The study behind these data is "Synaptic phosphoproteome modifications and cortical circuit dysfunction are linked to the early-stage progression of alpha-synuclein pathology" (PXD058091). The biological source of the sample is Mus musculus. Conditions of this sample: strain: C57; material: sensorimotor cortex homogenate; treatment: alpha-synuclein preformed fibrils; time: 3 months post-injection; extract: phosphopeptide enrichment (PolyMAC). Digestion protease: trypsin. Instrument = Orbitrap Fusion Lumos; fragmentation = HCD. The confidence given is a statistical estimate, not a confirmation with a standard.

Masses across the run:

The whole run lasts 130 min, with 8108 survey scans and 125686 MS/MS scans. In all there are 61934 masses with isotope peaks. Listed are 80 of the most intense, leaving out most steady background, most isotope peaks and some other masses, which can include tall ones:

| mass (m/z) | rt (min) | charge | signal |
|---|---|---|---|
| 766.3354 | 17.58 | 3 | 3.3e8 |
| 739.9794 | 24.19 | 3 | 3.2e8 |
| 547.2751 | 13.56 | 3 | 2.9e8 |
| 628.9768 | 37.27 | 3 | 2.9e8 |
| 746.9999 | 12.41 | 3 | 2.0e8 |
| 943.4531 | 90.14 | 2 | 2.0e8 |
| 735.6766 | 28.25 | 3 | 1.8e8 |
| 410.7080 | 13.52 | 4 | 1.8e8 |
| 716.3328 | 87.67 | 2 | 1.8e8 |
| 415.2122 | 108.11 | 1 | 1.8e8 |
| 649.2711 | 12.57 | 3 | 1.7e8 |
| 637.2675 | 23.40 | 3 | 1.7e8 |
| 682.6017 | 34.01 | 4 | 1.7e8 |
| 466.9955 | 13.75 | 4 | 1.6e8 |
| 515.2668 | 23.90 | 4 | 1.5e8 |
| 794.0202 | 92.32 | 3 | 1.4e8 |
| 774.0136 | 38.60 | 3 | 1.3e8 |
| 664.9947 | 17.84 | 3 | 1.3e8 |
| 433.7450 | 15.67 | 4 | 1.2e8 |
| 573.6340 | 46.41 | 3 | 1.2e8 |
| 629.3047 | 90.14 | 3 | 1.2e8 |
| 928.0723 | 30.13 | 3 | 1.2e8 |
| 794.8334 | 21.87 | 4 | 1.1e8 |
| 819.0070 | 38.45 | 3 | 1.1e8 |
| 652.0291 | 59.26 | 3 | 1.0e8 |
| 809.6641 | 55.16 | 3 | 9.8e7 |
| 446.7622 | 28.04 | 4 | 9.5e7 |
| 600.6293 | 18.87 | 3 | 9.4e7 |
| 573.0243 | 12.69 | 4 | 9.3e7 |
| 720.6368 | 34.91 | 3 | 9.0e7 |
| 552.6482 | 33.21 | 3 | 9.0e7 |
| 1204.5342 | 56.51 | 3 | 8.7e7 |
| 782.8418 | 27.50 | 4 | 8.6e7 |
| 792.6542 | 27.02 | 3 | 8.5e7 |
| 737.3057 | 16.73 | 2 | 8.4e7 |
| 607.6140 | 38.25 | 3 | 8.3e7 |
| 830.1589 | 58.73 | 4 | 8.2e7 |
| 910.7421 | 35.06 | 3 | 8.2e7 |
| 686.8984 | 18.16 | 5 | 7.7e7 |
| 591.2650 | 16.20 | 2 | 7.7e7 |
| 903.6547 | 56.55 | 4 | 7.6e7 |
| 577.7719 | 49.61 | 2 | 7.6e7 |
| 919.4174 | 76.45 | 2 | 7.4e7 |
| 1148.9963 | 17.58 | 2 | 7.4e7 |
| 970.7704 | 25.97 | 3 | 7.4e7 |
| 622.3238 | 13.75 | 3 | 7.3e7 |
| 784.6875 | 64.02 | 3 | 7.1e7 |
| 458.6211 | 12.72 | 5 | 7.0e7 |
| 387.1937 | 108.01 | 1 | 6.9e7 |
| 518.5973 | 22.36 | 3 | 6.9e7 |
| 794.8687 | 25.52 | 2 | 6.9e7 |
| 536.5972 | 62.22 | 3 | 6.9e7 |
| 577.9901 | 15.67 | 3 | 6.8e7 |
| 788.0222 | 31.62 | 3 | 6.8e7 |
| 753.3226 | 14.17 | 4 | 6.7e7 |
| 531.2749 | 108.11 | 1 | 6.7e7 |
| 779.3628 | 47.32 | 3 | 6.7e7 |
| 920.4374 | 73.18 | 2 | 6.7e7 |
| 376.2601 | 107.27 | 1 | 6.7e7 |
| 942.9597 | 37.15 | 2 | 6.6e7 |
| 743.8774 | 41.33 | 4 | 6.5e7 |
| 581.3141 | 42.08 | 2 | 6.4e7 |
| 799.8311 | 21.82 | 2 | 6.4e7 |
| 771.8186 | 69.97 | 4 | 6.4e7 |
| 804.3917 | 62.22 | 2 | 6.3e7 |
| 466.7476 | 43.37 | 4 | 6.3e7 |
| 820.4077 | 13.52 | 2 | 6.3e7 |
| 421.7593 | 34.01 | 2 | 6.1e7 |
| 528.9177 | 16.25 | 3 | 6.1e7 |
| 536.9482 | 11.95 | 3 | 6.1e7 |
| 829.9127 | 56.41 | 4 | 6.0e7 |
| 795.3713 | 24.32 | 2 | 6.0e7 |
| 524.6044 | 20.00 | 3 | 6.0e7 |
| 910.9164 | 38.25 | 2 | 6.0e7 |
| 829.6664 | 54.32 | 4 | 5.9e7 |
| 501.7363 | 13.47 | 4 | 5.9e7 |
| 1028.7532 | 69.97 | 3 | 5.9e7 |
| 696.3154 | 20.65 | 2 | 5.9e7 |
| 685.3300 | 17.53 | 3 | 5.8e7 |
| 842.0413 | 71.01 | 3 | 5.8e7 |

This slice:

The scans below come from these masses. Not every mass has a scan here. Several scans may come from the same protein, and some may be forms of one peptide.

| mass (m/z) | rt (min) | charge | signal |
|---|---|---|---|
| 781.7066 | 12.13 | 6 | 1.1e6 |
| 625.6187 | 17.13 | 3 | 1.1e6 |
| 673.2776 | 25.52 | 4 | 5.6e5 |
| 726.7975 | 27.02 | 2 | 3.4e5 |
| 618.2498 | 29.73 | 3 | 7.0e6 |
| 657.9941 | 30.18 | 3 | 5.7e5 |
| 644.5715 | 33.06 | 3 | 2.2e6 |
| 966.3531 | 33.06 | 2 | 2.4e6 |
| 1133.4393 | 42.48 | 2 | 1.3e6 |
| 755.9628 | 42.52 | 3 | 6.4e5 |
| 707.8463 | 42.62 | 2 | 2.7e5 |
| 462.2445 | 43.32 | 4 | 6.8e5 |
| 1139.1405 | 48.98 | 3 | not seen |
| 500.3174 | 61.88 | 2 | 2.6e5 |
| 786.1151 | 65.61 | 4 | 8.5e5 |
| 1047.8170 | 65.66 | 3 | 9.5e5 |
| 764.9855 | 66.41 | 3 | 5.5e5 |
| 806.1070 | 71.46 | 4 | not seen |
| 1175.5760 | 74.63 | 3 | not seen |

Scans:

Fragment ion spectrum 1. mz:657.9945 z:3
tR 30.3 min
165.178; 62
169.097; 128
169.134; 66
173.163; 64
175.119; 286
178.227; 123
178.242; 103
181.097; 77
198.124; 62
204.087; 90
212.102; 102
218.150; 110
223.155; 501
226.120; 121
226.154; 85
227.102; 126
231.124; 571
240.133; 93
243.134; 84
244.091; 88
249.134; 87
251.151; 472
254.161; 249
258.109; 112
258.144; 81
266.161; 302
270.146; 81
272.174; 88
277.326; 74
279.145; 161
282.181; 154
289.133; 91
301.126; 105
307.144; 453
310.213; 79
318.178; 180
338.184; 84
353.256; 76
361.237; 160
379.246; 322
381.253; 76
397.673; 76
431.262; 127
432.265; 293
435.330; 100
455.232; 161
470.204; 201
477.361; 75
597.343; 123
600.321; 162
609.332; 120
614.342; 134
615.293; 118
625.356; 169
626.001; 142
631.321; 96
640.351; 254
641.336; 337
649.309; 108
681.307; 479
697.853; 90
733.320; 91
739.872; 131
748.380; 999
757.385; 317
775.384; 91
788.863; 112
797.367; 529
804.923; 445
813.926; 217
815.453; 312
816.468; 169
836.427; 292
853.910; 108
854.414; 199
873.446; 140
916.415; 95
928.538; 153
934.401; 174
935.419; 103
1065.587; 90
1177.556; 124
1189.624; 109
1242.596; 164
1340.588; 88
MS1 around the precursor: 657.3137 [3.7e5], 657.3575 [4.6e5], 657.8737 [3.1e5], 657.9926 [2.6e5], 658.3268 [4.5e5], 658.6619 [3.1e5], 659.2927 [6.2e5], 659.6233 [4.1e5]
Peak assignments: 307.144 = y2 +C(+57.02)K; 470.204 = y3 +Y; 681.307 = y5 +PN; 1340.588 = y11; 797.367 = y13(2+) +PR; 853.910 = y14(2+) +I; 615.293 = y15(3+) +H; 266.161 = b2 +KH; 379.246 = b3 +I; 289.133 = y2-18; 1242.596 = y11-98; 748.380 = y13-98(2+); 788.863 = y13-17(2+); 804.923 = y14-98(2+); 873.446 = y15-98(2+); 249.134 = b2-17; 361.237 = b3-18; 597.343 = b11-98(2+); 854.414 = y14(2+) M+1
Matches:
1) KHIPRPPQLGS(+79.97)PNYC(+57.02)K (prob. 90%)
Protein: Voltage-gated potassium channel KCNC1 (Kcnc1, P15388)

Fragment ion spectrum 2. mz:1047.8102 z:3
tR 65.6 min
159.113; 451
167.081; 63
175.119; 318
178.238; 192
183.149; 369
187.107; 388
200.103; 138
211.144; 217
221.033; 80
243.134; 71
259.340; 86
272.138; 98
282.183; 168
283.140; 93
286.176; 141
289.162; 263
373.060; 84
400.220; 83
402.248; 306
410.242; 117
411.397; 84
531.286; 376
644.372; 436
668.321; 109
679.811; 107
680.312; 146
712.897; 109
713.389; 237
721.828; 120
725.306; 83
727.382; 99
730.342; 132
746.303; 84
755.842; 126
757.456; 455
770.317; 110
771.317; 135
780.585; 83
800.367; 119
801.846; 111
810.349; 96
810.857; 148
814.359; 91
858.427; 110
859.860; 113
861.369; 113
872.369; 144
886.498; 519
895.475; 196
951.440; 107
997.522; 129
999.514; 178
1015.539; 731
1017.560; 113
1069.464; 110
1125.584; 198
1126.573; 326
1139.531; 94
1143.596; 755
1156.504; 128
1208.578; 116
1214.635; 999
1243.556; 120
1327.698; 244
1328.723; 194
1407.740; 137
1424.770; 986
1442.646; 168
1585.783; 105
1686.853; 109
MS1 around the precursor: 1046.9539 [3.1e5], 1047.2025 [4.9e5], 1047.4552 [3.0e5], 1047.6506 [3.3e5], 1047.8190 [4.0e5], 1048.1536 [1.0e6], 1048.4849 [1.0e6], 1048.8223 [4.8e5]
Peak assignments: 175.119 = y1 +R; 289.162 = y2 +N; 402.248 = y3 +I; 531.286 = y4 +E; 644.372 = y5 +L; 757.456 = y6 +I; 886.498 = y7 +E; 1015.539 = y8 +E; 1143.596 = y9 +Q; 1214.635 = y10 +A; 1424.770 = y12 +PL; 712.897 = y12(2+); 187.107 = b2 +SV; 286.176 = b3 +V; 400.220 = b4 +N; 858.427 = b8; 272.138 = y2-17; 997.522 = y8-18; 1125.584 = y9-18; 1126.573 = y9-17; 1407.740 = y12-17; 679.811 = b13-98(2+); 770.317 = b14-18(2+); 810.349 = b15-98(2+); 159.113 = a2; 183.149 = int PL-28; 200.103 = int AQ; 211.144 = int PL; 243.134 = int EI; 282.183 = int PLA; 410.242 = int PLAQ; 668.321 = int PLAQEE; 680.312 = b13-98(2+) M+1; 810.857 = b15-98(2+) M+1
Matches:
1) SVVNSPHHS(+79.97)TQSDTC(+57.02)PLAQEEILEINR (prob. 30%)
2) SVVNS(+79.97)PHHSTQSDTC(+57.02)PLAQEEILEINR (prob. 30%)
3) SVVNSPHHSTQS(+79.97)DTC(+57.02)PLAQEEILEINR (prob. 15%)
4) SVVNSPHHST(+79.97)QSDTC(+57.02)PLAQEEILEINR (prob. 10%)
The peaks do not settle the modification site.
Protein: Voltage-gated potassium channel KCNC1 (Kcnc1, P15388)

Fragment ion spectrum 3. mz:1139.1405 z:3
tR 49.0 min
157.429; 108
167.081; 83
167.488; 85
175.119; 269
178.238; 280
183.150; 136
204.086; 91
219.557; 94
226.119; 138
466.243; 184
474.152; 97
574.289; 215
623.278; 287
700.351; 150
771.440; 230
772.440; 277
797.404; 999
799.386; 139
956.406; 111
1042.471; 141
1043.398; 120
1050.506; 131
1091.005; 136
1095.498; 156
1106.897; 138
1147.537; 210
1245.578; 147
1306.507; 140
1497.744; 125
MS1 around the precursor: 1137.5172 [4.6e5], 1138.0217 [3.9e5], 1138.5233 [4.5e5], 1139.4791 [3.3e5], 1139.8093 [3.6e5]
Peak assignments: 175.119 = y1 +R; 466.243 = y3 +YQ; 700.351 = y5 +PH; 797.404 = y6 +P; 623.278 = y10(2+); 956.406 = y16(2+); 1306.507 = b11; 1050.506 = y9-98; 574.289 = y10-98(2+)
Matches:
1) MDNEDKQETQSPTMSPLAS(+79.97)PPSS(+79.97)PPHYQR (prob. 35%)
2) MDNEDKQETQSPTMS(+79.97)PLASPPSS(+79.97)PPHYQR (prob. 30%)
3) MDNEDKQETQS(+79.97)PTMSPLASPPSS(+79.97)PPHYQR (prob. 10%)
4) anything else (prob. 25%)
The peaks do not settle the modification site.
Protein: RalBP1-associated Eps domain-containing protein 2 (Reps2, Q80XA6), if the peptide is right

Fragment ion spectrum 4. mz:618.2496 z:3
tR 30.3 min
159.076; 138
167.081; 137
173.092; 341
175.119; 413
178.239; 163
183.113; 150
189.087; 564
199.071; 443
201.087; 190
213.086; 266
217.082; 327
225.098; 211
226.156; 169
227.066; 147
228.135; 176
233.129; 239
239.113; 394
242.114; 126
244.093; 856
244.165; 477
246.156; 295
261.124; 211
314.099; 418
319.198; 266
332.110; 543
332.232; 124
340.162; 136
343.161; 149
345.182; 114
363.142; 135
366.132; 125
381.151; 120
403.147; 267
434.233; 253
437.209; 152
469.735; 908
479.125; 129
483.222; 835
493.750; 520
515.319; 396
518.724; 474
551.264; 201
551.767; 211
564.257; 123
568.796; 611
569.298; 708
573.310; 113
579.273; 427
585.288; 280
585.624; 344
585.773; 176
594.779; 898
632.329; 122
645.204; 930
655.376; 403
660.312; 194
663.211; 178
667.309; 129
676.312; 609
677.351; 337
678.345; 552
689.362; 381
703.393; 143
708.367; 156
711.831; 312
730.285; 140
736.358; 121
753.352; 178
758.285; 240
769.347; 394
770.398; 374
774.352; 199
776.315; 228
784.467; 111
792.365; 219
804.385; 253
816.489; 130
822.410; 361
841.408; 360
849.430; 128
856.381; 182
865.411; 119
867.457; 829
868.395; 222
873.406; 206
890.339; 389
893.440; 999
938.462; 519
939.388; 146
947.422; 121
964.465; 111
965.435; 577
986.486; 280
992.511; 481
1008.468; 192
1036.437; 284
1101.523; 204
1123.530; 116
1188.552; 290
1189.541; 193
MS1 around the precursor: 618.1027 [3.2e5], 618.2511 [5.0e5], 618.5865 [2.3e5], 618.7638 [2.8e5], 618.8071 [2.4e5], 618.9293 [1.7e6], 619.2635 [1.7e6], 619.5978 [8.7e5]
Peak assignments: 175.119 = y1 +R; 246.156 = y2 +A; 689.362 = y6; 345.182 = y6(2+); 804.385 = y7 +D; 217.082 = b2 +DT; 332.110 = b3 +D; 403.147 = b4 +A; 873.406 = y8-98; 437.209 = y8-98(2+); 986.486 = y9-98; 493.750 = y9-98(2+); 1101.523 = y10-98; 551.264 = y10-98(2+); 1188.552 = y11-98; 594.779 = y11-98(2+); 676.312 = y12-98(2+); 711.831 = y13-98(2+); 769.347 = y14-98(2+); 199.071 = b2-18; 314.099 = b3-18; 189.087 = a2; 366.132 = int YSD; 551.767 = y10-98(2+) M+1
Matches:
1) DTDAYSDLS(+79.97)DGEKEAR at M+1 (prob. 99%)
Protein: Protein FAM131B (Fam131b, Q3TY60)

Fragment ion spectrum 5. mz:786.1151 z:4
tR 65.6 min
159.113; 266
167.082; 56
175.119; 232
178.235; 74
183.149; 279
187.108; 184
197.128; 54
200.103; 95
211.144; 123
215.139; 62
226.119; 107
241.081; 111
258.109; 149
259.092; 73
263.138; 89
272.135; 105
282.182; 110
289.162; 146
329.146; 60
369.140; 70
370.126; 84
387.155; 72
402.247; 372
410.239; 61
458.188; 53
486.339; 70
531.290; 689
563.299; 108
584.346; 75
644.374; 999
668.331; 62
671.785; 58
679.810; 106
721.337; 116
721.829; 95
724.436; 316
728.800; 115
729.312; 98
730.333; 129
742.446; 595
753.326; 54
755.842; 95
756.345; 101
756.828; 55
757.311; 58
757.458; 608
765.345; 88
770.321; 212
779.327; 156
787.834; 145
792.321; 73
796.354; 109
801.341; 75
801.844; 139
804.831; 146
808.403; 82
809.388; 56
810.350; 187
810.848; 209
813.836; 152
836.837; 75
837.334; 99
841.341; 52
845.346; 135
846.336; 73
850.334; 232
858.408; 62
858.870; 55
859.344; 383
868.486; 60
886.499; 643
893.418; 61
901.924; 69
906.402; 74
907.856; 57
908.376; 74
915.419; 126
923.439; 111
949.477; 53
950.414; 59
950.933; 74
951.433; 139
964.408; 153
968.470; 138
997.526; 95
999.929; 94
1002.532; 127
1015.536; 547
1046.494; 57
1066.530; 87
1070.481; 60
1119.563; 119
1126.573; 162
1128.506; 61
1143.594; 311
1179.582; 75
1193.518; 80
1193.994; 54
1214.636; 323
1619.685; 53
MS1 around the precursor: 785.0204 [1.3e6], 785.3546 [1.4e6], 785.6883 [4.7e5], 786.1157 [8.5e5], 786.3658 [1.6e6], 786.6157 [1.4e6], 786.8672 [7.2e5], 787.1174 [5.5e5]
Peak assignments: 175.119 = y1 +R; 289.162 = y2 +N; 402.247 = y3 +I; 531.290 = y4 +E; 644.374 = y5 +L; 757.458 = y6 +I; 886.499 = y7 +E; 1015.536 = y8 +E; 1143.594 = y9 +Q; 1214.636 = y10 +A; 187.108 = b2 +SV; 801.341 = b7; 728.800 = b13(2+); 779.327 = b14(2+) +T; 859.344 = b15(2+) +C(+57.02); 907.856 = b16(2+) +P; 964.408 = b17(2+) +L; 999.929 = b18(2+) +A; 272.135 = y2-17; 868.486 = y7-18; 997.526 = y8-18; 1126.573 = y9-17; 563.299 = y9-18(2+); 679.810 = b13-98(2+); 730.333 = b14-98(2+); 770.321 = b14-18(2+); 1619.685 = b15-98; 810.350 = b15-98(2+); 850.334 = b15-18(2+); 858.870 = b16-98(2+); 915.419 = b17-98(2+); 950.933 = b18-98(2+); 159.113 = a2; 183.149 = int PL-28; 200.103 = int AQ; 211.144 = int PL; 241.081 = int EE-18; 258.109 = int QE; 259.092 = int EE; 282.182 = int PLA; 329.146 = int AQE; 410.239 = int PLAQ; 458.188 = int AQEE; 668.331 = int PLAQEE; 810.848 = b15-98(2+) M+1; 951.433 = b18-98(2+) M+1
Matches:
1) SVVNS(+79.97)PHHSTQSDTC(+57.02)PLAQEEILEINR (prob. 55%)
2) SVVNSPHHSTQS(+79.97)DTC(+57.02)PLAQEEILEINR (prob. 20%)
3) SVVNSPHHS(+79.97)TQSDTC(+57.02)PLAQEEILEINR (prob. 15%)
4) SVVNSPHHST(+79.97)QSDTC(+57.02)PLAQEEILEINR (prob. 5%)
The peaks do not settle the modification site.
Protein: Voltage-gated potassium channel KCNC1 (Kcnc1, P15388)

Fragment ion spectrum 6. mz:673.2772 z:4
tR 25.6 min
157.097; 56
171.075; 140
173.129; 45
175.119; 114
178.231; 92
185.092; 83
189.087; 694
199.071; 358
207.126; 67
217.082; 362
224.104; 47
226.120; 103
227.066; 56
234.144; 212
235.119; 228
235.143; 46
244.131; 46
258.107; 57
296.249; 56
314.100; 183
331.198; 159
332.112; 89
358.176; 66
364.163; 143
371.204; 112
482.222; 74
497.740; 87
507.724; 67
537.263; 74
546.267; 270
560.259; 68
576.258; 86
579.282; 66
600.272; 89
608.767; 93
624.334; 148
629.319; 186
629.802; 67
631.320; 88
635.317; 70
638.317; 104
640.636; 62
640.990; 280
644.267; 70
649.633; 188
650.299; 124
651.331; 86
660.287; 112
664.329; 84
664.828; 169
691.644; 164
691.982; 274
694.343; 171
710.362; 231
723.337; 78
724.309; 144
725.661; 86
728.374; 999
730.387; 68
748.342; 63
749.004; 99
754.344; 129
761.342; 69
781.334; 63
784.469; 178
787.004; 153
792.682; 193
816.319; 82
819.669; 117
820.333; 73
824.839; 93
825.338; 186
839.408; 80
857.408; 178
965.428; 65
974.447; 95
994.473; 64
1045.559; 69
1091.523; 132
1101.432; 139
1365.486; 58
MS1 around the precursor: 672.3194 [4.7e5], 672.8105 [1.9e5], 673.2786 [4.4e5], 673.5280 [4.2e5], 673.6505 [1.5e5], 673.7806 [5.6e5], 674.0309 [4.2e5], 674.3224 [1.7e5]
Peak assignments: 234.144 = y2 +SK; 371.204 = y3 +H; 631.320 = y5 +PY; 728.374 = y6 +P; 857.408 = y7 +E; 994.473 = y8 +H; 497.740 = y8(2+); 1091.523 = y9 +P; 546.267 = y9(2+); 638.317 = y11(2+) +PS; 649.633 = y17(3+); 724.309 = y19(3+) +GS(+79.97); 787.004 = y21(3+) +ST; 825.338 = y22(3+) +D; 217.082 = b2 +DT; 332.112 = b3 +D; 710.362 = y6-18; 839.408 = y7-18; 537.263 = y9-18(2+); 629.802 = y11-17(2+); 723.337 = y13-18(2+); 781.334 = y14-17(2+); 965.428 = y17-17(2+); 199.071 = b2-18; 314.100 = b3-18; 189.087 = a2; 157.097 = int PS-28; 185.092 = int PS; 207.126 = int PH-28; 235.119 = int PH; 358.176 = int PPY; 364.163 = int PHE
Matches:
1) DTDSTGS(+79.97)PDRDGMPSPHEPPYHSK (prob. 45%)
2) DTDSTGSPDRDGMPS(+79.97)PHEPPYHSK (prob. 40%)
The peaks do not settle the modification site.
Protein: Isoform 3 of SH3-containing GRB2-like protein 3-interacting protein 1 (Sgip1, Q8VD37-3)

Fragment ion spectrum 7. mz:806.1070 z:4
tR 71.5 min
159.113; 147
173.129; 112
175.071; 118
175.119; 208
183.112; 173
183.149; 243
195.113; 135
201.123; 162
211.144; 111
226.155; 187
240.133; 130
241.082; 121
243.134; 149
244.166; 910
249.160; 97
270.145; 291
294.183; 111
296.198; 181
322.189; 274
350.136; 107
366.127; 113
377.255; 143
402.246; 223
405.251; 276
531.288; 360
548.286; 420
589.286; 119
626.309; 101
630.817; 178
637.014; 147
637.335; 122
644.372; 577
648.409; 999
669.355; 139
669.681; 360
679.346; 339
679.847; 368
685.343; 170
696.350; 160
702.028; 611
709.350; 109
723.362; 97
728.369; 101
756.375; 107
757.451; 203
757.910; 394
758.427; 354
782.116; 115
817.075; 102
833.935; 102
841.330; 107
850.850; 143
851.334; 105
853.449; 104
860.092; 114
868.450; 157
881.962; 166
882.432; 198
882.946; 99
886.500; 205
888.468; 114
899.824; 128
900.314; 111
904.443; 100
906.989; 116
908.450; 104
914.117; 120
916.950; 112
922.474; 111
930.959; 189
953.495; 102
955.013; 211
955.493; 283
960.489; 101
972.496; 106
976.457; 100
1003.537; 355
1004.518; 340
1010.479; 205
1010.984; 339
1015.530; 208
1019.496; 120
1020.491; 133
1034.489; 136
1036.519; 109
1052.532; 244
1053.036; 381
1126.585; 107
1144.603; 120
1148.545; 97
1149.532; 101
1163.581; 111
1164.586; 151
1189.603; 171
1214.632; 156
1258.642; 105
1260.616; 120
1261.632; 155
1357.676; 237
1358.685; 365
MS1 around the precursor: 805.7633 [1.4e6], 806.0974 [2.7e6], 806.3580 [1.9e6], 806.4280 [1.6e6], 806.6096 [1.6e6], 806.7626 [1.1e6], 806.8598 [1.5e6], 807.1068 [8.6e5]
Peak assignments: 175.119 = y1 +R; 402.246 = y3 +IN; 531.288 = y4 +E; 644.372 = y5 +L; 757.451 = y6 +I; 886.500 = y7 +E; 1015.530 = y8 +E; 1214.632 = y10 +AQ; 1126.585 = y9-17
Matches:
1) S(+79.97)VVNS(+79.97)PHHSTQSDTC(+57.02)PLAQEEILEINR (prob. 35%)
2) SVVNS(+79.97)PHHS(+79.97)TQSDTC(+57.02)PLAQEEILEINR (prob. 10%)
3) S(+79.97)VVNSPHHS(+79.97)TQSDTC(+57.02)PLAQEEILEINR (prob. 5%)
4) SVVNS(+79.97)PHHSTQS(+79.97)DTC(+57.02)PLAQEEILEINR (prob. 5%)
5) anything else (prob. 45%)
The peaks do not settle the modification site.
Protein: Voltage-gated potassium channel KCNC1 (Kcnc1, P15388), if the peptide is right

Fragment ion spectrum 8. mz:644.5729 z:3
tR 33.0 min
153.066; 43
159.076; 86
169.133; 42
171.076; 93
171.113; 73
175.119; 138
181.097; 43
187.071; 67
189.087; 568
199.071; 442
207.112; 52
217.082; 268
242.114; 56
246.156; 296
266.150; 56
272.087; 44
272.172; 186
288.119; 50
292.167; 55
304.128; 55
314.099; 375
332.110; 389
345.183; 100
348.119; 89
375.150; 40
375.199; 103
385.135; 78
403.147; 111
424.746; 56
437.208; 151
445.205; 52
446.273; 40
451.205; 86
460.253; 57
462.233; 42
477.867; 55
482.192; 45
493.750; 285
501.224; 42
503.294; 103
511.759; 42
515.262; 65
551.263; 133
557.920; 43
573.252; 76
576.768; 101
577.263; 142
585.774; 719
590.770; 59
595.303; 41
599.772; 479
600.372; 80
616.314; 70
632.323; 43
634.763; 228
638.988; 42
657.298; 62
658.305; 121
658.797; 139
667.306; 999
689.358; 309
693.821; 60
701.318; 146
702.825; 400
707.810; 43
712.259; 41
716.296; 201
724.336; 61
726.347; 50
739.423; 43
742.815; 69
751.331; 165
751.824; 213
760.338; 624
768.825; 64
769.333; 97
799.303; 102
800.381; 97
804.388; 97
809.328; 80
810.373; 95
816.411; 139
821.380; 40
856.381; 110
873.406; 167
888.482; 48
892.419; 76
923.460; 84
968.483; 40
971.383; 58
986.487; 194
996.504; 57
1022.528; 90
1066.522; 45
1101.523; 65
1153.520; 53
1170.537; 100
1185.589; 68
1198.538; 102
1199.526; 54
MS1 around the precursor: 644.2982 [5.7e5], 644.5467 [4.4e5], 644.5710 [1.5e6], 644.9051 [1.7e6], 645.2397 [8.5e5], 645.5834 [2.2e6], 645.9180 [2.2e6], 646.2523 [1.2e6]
Peak assignments: 175.119 = y1 +R; 246.156 = y2 +A; 375.199 = y3 +E; 503.294 = y4 +K; 689.358 = y6 +GE; 345.183 = y6(2+); 804.388 = y7 +D; 971.383 = y8 +S(+79.97); 217.082 = b2 +DT; 332.110 = b3 +D; 403.147 = b4 +A; 873.406 = y8-98; 437.208 = y8-98(2+); 986.487 = y9-98; 493.750 = y9-98(2+); 1101.523 = y10-98; 551.263 = y10-98(2+); 634.763 = y11-98(2+); 716.296 = y12-98(2+); 809.328 = y14-98(2+); 199.071 = b2-18; 314.099 = b3-18; 385.135 = b4-18; 189.087 = a2; 375.150 = a4; 288.119 = int TDA
Matches:
1) DTDAYS(+79.97)DLS(+79.97)DGEKEAR (prob. 98%)
Protein: Protein FAM131B (Fam131b, Q3TY60)

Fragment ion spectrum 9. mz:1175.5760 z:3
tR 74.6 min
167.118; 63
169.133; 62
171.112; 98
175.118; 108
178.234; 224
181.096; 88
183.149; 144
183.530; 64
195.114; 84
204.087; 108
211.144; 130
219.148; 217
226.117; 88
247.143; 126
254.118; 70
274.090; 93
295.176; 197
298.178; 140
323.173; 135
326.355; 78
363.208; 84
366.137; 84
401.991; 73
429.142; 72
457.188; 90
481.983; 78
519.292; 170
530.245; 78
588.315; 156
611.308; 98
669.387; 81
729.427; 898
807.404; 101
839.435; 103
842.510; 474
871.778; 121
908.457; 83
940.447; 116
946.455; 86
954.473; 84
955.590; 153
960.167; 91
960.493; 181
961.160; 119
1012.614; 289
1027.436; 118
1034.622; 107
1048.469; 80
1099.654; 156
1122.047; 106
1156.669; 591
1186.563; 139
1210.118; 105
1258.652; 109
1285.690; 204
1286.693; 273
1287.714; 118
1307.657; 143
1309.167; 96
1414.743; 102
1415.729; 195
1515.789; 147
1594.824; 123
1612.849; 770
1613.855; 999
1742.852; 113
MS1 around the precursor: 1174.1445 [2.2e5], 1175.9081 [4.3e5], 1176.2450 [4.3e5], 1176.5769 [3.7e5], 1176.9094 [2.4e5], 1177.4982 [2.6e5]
Peak assignments: 175.118 = y1 +R; 519.292 = y5; 729.427 = y7 +PL; 842.510 = y8 +L; 955.590 = y9 +I; 1012.614 = y10 +G; 1099.654 = y11 +S; 1156.669 = y12 +G; 1285.690 = y13 +E; 1414.743 = y14 +E; 1515.789 = y15 +T; 1612.849 = y16 +P; 247.143 = b2 +FV; 1594.824 = y16-18; 1186.563 = b11-98; 219.148 = a2; 171.112 = int GI; 183.149 = int PL-28; 211.144 = int PL; 298.178 = int PLS; 1286.693 = y13 M+1; 1613.855 = y16 M+1
Matches:
1) FVSDS(+79.97)PKDAKEPLSTTEPTEEGSGILPLGSVTR (prob. 65%)
2) FVS(+79.97)DSPKDAKEPLSTTEPTEEGSGILPLGSVTR (prob. 15%)
3) anything else (prob. 20%)
The peaks do not settle the modification site.
Protein: Myosin phosphatase Rho-interacting protein (Mprip, Q5SWZ5), if the peptide is right

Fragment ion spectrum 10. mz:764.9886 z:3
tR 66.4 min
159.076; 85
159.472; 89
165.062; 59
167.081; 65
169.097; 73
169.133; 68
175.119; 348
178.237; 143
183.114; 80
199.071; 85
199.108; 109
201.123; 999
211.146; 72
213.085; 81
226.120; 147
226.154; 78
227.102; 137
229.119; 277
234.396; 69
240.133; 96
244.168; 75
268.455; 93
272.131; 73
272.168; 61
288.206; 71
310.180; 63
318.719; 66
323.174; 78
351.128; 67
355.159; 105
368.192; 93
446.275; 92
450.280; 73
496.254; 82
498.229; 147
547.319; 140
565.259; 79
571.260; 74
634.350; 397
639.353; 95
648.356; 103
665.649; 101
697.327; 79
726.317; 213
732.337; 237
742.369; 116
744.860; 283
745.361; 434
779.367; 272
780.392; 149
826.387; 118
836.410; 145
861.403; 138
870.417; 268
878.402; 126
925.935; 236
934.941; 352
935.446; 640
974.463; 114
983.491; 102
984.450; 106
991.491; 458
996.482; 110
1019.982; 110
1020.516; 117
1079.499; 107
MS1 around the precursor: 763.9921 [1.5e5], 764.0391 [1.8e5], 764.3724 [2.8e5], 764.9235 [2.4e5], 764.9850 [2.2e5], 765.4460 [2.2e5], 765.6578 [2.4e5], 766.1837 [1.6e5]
Peak assignments: 175.119 = y1 +R; 446.275 = y4 +ALS; 547.319 = y5 +T; 634.350 = y6 +S; 991.491 = y9 +PEM; 496.254 = y9(2+); 744.860 = y13(2+); 229.119 = b2 +DL; 974.463 = y9-17; 779.367 = y14-98(2+); 201.123 = a2; 732.337 = parent-98(3+); 498.229 = int PRED; 745.361 = y13(2+) M+1
Matches:
1) DLES(+79.97)LS(+79.97)PREDPEMSTALSR (prob. 90%)
Protein: Protein FAM131B (Fam131b, Q3TY60)

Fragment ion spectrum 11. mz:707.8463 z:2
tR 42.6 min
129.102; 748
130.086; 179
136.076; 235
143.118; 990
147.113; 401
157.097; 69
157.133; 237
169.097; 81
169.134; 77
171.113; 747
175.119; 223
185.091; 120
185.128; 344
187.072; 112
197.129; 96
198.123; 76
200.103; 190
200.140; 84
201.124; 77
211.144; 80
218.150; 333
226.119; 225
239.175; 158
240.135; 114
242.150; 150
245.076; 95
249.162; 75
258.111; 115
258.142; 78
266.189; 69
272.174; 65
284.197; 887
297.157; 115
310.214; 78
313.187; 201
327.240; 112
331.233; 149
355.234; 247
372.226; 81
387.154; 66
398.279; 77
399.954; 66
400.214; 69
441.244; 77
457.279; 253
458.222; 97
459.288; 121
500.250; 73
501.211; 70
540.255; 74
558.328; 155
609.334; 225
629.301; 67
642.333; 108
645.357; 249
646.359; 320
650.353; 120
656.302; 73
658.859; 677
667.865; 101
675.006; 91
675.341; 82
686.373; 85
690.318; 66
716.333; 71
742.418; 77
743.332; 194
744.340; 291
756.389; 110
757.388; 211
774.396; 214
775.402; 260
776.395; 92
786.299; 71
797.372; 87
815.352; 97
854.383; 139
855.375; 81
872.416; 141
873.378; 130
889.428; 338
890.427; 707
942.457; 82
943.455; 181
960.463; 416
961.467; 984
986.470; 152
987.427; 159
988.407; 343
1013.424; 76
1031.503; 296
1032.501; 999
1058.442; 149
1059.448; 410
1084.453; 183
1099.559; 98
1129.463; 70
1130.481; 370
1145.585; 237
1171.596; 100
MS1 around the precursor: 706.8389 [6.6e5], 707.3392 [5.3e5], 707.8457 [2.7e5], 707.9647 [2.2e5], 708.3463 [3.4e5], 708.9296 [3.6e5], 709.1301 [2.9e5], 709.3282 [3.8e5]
Peak assignments: 147.113 = y1 +K; 218.150 = y2 +A; 331.233 = y3 +L; 459.288 = y5 +GA; 786.299 = b6; 1013.424 = b9 +GIG; 1084.453 = b10 +A; 129.102 = y1-18; 130.086 = y1-17; 200.140 = y2-18; 201.124 = y2-17; 458.222 = b9-98(2+); 986.470 = b10-98; 1099.559 = b11-98; 658.859 = parent-98(2+); 136.076 = Imm-Y
Matches:
1) RNS(+79.97)NAYGIGALAK (prob. 90%)
Protein: Protein FAM131B (Fam131b, Q3TY60)

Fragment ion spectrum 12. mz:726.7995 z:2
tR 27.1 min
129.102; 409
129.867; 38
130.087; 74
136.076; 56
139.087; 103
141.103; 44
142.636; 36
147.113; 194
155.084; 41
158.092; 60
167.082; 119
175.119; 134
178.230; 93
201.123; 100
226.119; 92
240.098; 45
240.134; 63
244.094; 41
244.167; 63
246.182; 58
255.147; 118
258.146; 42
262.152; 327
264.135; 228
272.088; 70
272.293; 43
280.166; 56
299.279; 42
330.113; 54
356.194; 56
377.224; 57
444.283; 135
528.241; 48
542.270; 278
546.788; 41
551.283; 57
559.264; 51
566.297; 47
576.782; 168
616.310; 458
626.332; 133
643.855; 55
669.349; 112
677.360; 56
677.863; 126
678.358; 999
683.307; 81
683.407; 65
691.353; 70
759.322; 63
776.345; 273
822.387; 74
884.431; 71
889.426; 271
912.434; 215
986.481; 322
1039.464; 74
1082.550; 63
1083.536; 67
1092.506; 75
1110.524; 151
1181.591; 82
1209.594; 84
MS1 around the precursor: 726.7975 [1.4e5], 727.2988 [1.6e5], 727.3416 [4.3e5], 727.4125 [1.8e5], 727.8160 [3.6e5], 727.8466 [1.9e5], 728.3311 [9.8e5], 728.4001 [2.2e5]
Peak assignments: 175.119 = y1 +R; 262.152 = y2 +S; 616.310 = y6; 776.345 = y7 +C(+57.02); 889.426 = y8 +L; 986.481 = y9 +P; 1083.536 = y10 +P; 542.270 = y10(2+); 158.092 = y1-17; 759.322 = y7-17; 576.782 = y11-98(2+); 272.088 = b3-98; 240.134 = int PAA
Matches:
1) SDS(+79.97)PPLC(+57.02)PAADSR (prob. 95%)
Protein: Pro-neuregulin-2, membrane-bound isoform (Nrg2, P56974)

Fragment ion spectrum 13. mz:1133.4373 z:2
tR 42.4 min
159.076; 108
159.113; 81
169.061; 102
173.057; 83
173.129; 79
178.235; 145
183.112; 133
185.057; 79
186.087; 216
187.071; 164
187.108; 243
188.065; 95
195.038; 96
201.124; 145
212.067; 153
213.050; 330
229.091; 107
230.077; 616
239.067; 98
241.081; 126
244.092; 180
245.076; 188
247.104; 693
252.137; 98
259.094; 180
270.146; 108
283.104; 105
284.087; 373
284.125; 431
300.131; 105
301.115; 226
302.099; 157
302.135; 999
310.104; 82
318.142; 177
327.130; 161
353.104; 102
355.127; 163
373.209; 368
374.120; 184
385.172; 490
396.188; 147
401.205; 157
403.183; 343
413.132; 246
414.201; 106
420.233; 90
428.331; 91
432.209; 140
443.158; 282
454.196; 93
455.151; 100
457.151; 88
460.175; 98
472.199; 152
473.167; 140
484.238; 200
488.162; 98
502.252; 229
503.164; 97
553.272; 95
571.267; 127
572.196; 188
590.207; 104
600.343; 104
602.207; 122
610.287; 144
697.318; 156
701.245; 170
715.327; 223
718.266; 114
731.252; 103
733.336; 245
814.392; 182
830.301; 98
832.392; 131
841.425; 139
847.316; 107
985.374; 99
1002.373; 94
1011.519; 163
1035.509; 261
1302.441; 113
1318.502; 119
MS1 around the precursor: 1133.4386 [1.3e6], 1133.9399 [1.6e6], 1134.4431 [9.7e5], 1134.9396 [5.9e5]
Peak assignments: 247.104 = y2 +NN; 318.142 = y3 +A; 187.108 = b2 +VS; 302.135 = b3 +D; 401.205 = b4 +V; 502.252 = b5 +T; 733.336 = b8 +SSG; 229.091 = y2-18; 230.077 = y2-17; 300.131 = y3-18; 301.115 = y3-17; 473.167 = y5-17; 602.207 = y6-17; 731.252 = y7-17; 284.125 = b3-18; 484.238 = b5-18; 571.267 = b6-18; 715.327 = b8-18; 814.392 = b9-18; 159.113 = a2; 373.209 = a4; 244.092 = int GDA; 284.087 = int EGD-18; 302.099 = int EGD; 374.120 = int DEE; 403.183 = int SDVT; 503.164 = int DEEE
Matches:
1) VSDVTSSGVQS(+79.97)FDEEEGDANN (prob. 90%)
Protein: Protein FAM131B (Fam131b, Q3TY60)

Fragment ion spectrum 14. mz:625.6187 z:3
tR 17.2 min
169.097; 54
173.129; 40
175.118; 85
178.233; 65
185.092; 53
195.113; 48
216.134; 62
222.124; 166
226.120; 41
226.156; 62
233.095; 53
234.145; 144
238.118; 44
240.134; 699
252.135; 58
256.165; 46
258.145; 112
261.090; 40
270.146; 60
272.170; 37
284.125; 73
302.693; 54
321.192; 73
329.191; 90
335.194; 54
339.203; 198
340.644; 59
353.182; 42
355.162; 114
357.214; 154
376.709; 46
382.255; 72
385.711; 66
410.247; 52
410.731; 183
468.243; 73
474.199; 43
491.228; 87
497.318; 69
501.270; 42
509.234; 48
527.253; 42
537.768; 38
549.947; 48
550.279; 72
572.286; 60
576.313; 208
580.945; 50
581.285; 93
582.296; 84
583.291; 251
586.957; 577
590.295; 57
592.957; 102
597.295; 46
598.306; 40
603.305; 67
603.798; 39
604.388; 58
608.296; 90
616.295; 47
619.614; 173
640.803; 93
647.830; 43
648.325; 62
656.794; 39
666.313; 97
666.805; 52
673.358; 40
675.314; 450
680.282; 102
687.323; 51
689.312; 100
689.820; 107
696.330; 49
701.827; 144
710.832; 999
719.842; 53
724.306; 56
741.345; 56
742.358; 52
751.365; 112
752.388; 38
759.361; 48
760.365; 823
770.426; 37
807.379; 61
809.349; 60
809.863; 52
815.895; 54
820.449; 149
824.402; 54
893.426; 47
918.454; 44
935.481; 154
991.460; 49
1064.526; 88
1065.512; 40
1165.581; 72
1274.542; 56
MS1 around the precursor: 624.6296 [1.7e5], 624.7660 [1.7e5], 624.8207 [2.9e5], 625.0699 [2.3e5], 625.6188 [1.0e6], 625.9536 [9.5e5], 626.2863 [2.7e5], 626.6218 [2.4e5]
Peak assignments: 234.145 = y2 +SK; 335.194 = y3 +T; 302.693 = y5(2+) +RI; 820.449 = y7 +TD; 410.731 = y7(2+); 935.481 = y8 +D; 468.243 = y8(2+); 1064.526 = y9 +E; 1165.581 = y10 +T; 583.291 = y10(2+); 640.803 = y11(2+) +D; 724.306 = y12(2+) +S(+79.97); 809.349 = y14(2+) +VA; 258.145 = b2 +EK; 357.214 = b3 +V; 216.134 = y2-18; 918.454 = y8-17; 675.314 = y12-98(2+); 710.832 = y13-98(2+); 760.365 = y14-98(2+); 240.134 = b2-18; 339.203 = b3-18; 410.247 = b4-18; 592.957 = parent-98(3+); 619.614 = parent-18(3+)
Matches:
1) EKVAS(+79.97)DTEDTDRITSK (prob. 99%)
Protein: Arginine-glutamic acid dipeptide repeats protein (Rere, Q80TZ9)

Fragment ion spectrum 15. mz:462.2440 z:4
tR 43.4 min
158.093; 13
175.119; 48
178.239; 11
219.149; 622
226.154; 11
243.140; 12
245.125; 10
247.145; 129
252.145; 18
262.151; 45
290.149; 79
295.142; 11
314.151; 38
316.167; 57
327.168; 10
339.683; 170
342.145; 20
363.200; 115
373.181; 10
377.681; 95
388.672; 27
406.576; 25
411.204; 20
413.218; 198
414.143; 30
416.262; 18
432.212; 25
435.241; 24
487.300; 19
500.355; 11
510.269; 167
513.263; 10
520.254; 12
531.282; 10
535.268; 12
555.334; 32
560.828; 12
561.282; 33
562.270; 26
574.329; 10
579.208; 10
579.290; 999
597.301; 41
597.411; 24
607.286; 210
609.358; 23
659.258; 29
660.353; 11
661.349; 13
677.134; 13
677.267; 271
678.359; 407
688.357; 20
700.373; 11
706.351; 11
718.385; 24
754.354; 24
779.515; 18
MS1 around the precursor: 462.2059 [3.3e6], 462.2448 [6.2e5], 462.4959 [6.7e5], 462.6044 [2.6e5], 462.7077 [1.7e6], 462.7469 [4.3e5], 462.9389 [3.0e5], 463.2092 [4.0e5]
Peak assignments: nothing assigned
Matches: none found
A peptide near this m/z would explain some peaks: KPMVVLGSSALQR (3+), giving 175.119 = y1; 226.154 = b2; 416.262 = y3; 487.300 = y4; 555.334 = b5; 574.329 = y5; 718.385 = y7

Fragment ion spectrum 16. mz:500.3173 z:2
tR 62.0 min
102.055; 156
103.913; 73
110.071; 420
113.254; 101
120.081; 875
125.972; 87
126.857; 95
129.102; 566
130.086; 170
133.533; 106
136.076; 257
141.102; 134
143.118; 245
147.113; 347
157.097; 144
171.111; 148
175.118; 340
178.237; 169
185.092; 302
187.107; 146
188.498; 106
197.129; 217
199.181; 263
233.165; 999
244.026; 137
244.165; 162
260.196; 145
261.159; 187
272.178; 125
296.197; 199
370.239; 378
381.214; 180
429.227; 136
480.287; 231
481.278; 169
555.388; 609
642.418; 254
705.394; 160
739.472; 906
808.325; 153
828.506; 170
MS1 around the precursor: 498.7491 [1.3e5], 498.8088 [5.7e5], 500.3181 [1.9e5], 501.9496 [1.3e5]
Peak assignments: 147.113 = y1 +K; 260.196 = y2 +I; 555.388 = y5 +PVV; 642.418 = y6 +S; 739.472 = y7 +P; 370.239 = y7(2+); 261.159 = b2 +FL; 129.102 = y1-18; 130.086 = y1-17; 233.165 = a2; 157.097 = int PS-28; 185.092 = int PS; 197.129 = int PV; 296.197 = int PVV; 381.214 = int PSPV; 120.081 = Imm-F
Matches:
1) FLPSPVVIK (prob. 90%)
Protein: Cullin-3 (Cul3, Q9JLV5)

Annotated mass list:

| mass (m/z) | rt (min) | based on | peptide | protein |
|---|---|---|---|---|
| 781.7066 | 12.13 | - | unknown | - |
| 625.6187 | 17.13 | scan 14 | EKVAS(+79.97)DTEDTDRITSK | Rere |
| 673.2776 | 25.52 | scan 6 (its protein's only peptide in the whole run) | DTDSTGS(+79.97)PDRDGMPSPHEPPYHSK (site uncertain) | Sgip1 (rests on one peptide) |
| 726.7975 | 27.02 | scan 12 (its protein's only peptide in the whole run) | SDS(+79.97)PPLC(+57.02)PAADSR | Nrg2 (rests on one peptide) |
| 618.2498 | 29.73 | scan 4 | DTDAYSDLS(+79.97)DGEKEAR at M+1 | Fam131b |
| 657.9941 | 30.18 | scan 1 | KHIPRPPQLGS(+79.97)PNYC(+57.02)K | Kcnc1 |
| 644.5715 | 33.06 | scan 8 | DTDAYS(+79.97)DLS(+79.97)DGEKEAR | Fam131b |
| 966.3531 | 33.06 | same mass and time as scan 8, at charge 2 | DTDAYS(+79.97)DLS(+79.97)DGEKEAR | Fam131b |
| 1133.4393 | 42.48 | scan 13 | VSDVTSSGVQS(+79.97)FDEEEGDANN | Fam131b |
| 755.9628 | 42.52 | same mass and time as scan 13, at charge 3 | VSDVTSSGVQS(+79.97)FDEEEGDANN | Fam131b |
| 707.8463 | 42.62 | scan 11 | RNS(+79.97)NAYGIGALAK | Fam131b |
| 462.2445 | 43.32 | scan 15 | unknown | - |
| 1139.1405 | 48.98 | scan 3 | MDNEDKQETQSPTMSPLAS(+79.97)PPSS(+79.97)PPHYQR (only a guess) | Reps2, if the peptide is right |
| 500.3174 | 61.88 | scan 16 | FLPSPVVIK | Cul3 |
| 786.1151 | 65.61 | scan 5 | SVVNS(+79.97)PHHSTQSDTC(+57.02)PLAQEEILEINR (site uncertain) | Kcnc1 |
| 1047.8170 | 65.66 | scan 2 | SVVNSPHHS(+79.97)TQSDTC(+57.02)PLAQEEILEINR (site uncertain) | Kcnc1 |
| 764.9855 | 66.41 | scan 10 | DLES(+79.97)LS(+79.97)PREDPEMSTALSR | Fam131b |
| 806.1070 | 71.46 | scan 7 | S(+79.97)VVNS(+79.97)PHHSTQSDTC(+57.02)PLAQEEILEINR (only a guess) | Kcnc1, if the peptide is right |
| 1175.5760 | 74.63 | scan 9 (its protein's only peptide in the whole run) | FVSDS(+79.97)PKDAKEPLSTTEPTEEGSGILPLGSVTR (uncertain) | Mprip, if the peptide is right (rests on one peptide) |

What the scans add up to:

- Scans 1, 2 and 5: 2 peptides of Voltage-gated potassium channel KCNC1 (Kcnc1, P15388). These scans cover residues 458-500 of its 511 residues. Scan 7 may belong here too.
- Scans 4, 8, 10, 11 and 13: 4 peptides of Protein FAM131B (Fam131b, Q3TY60). These scans cover residues 45-57, 109-124, 292-310 and 312-332 of its 332 residues.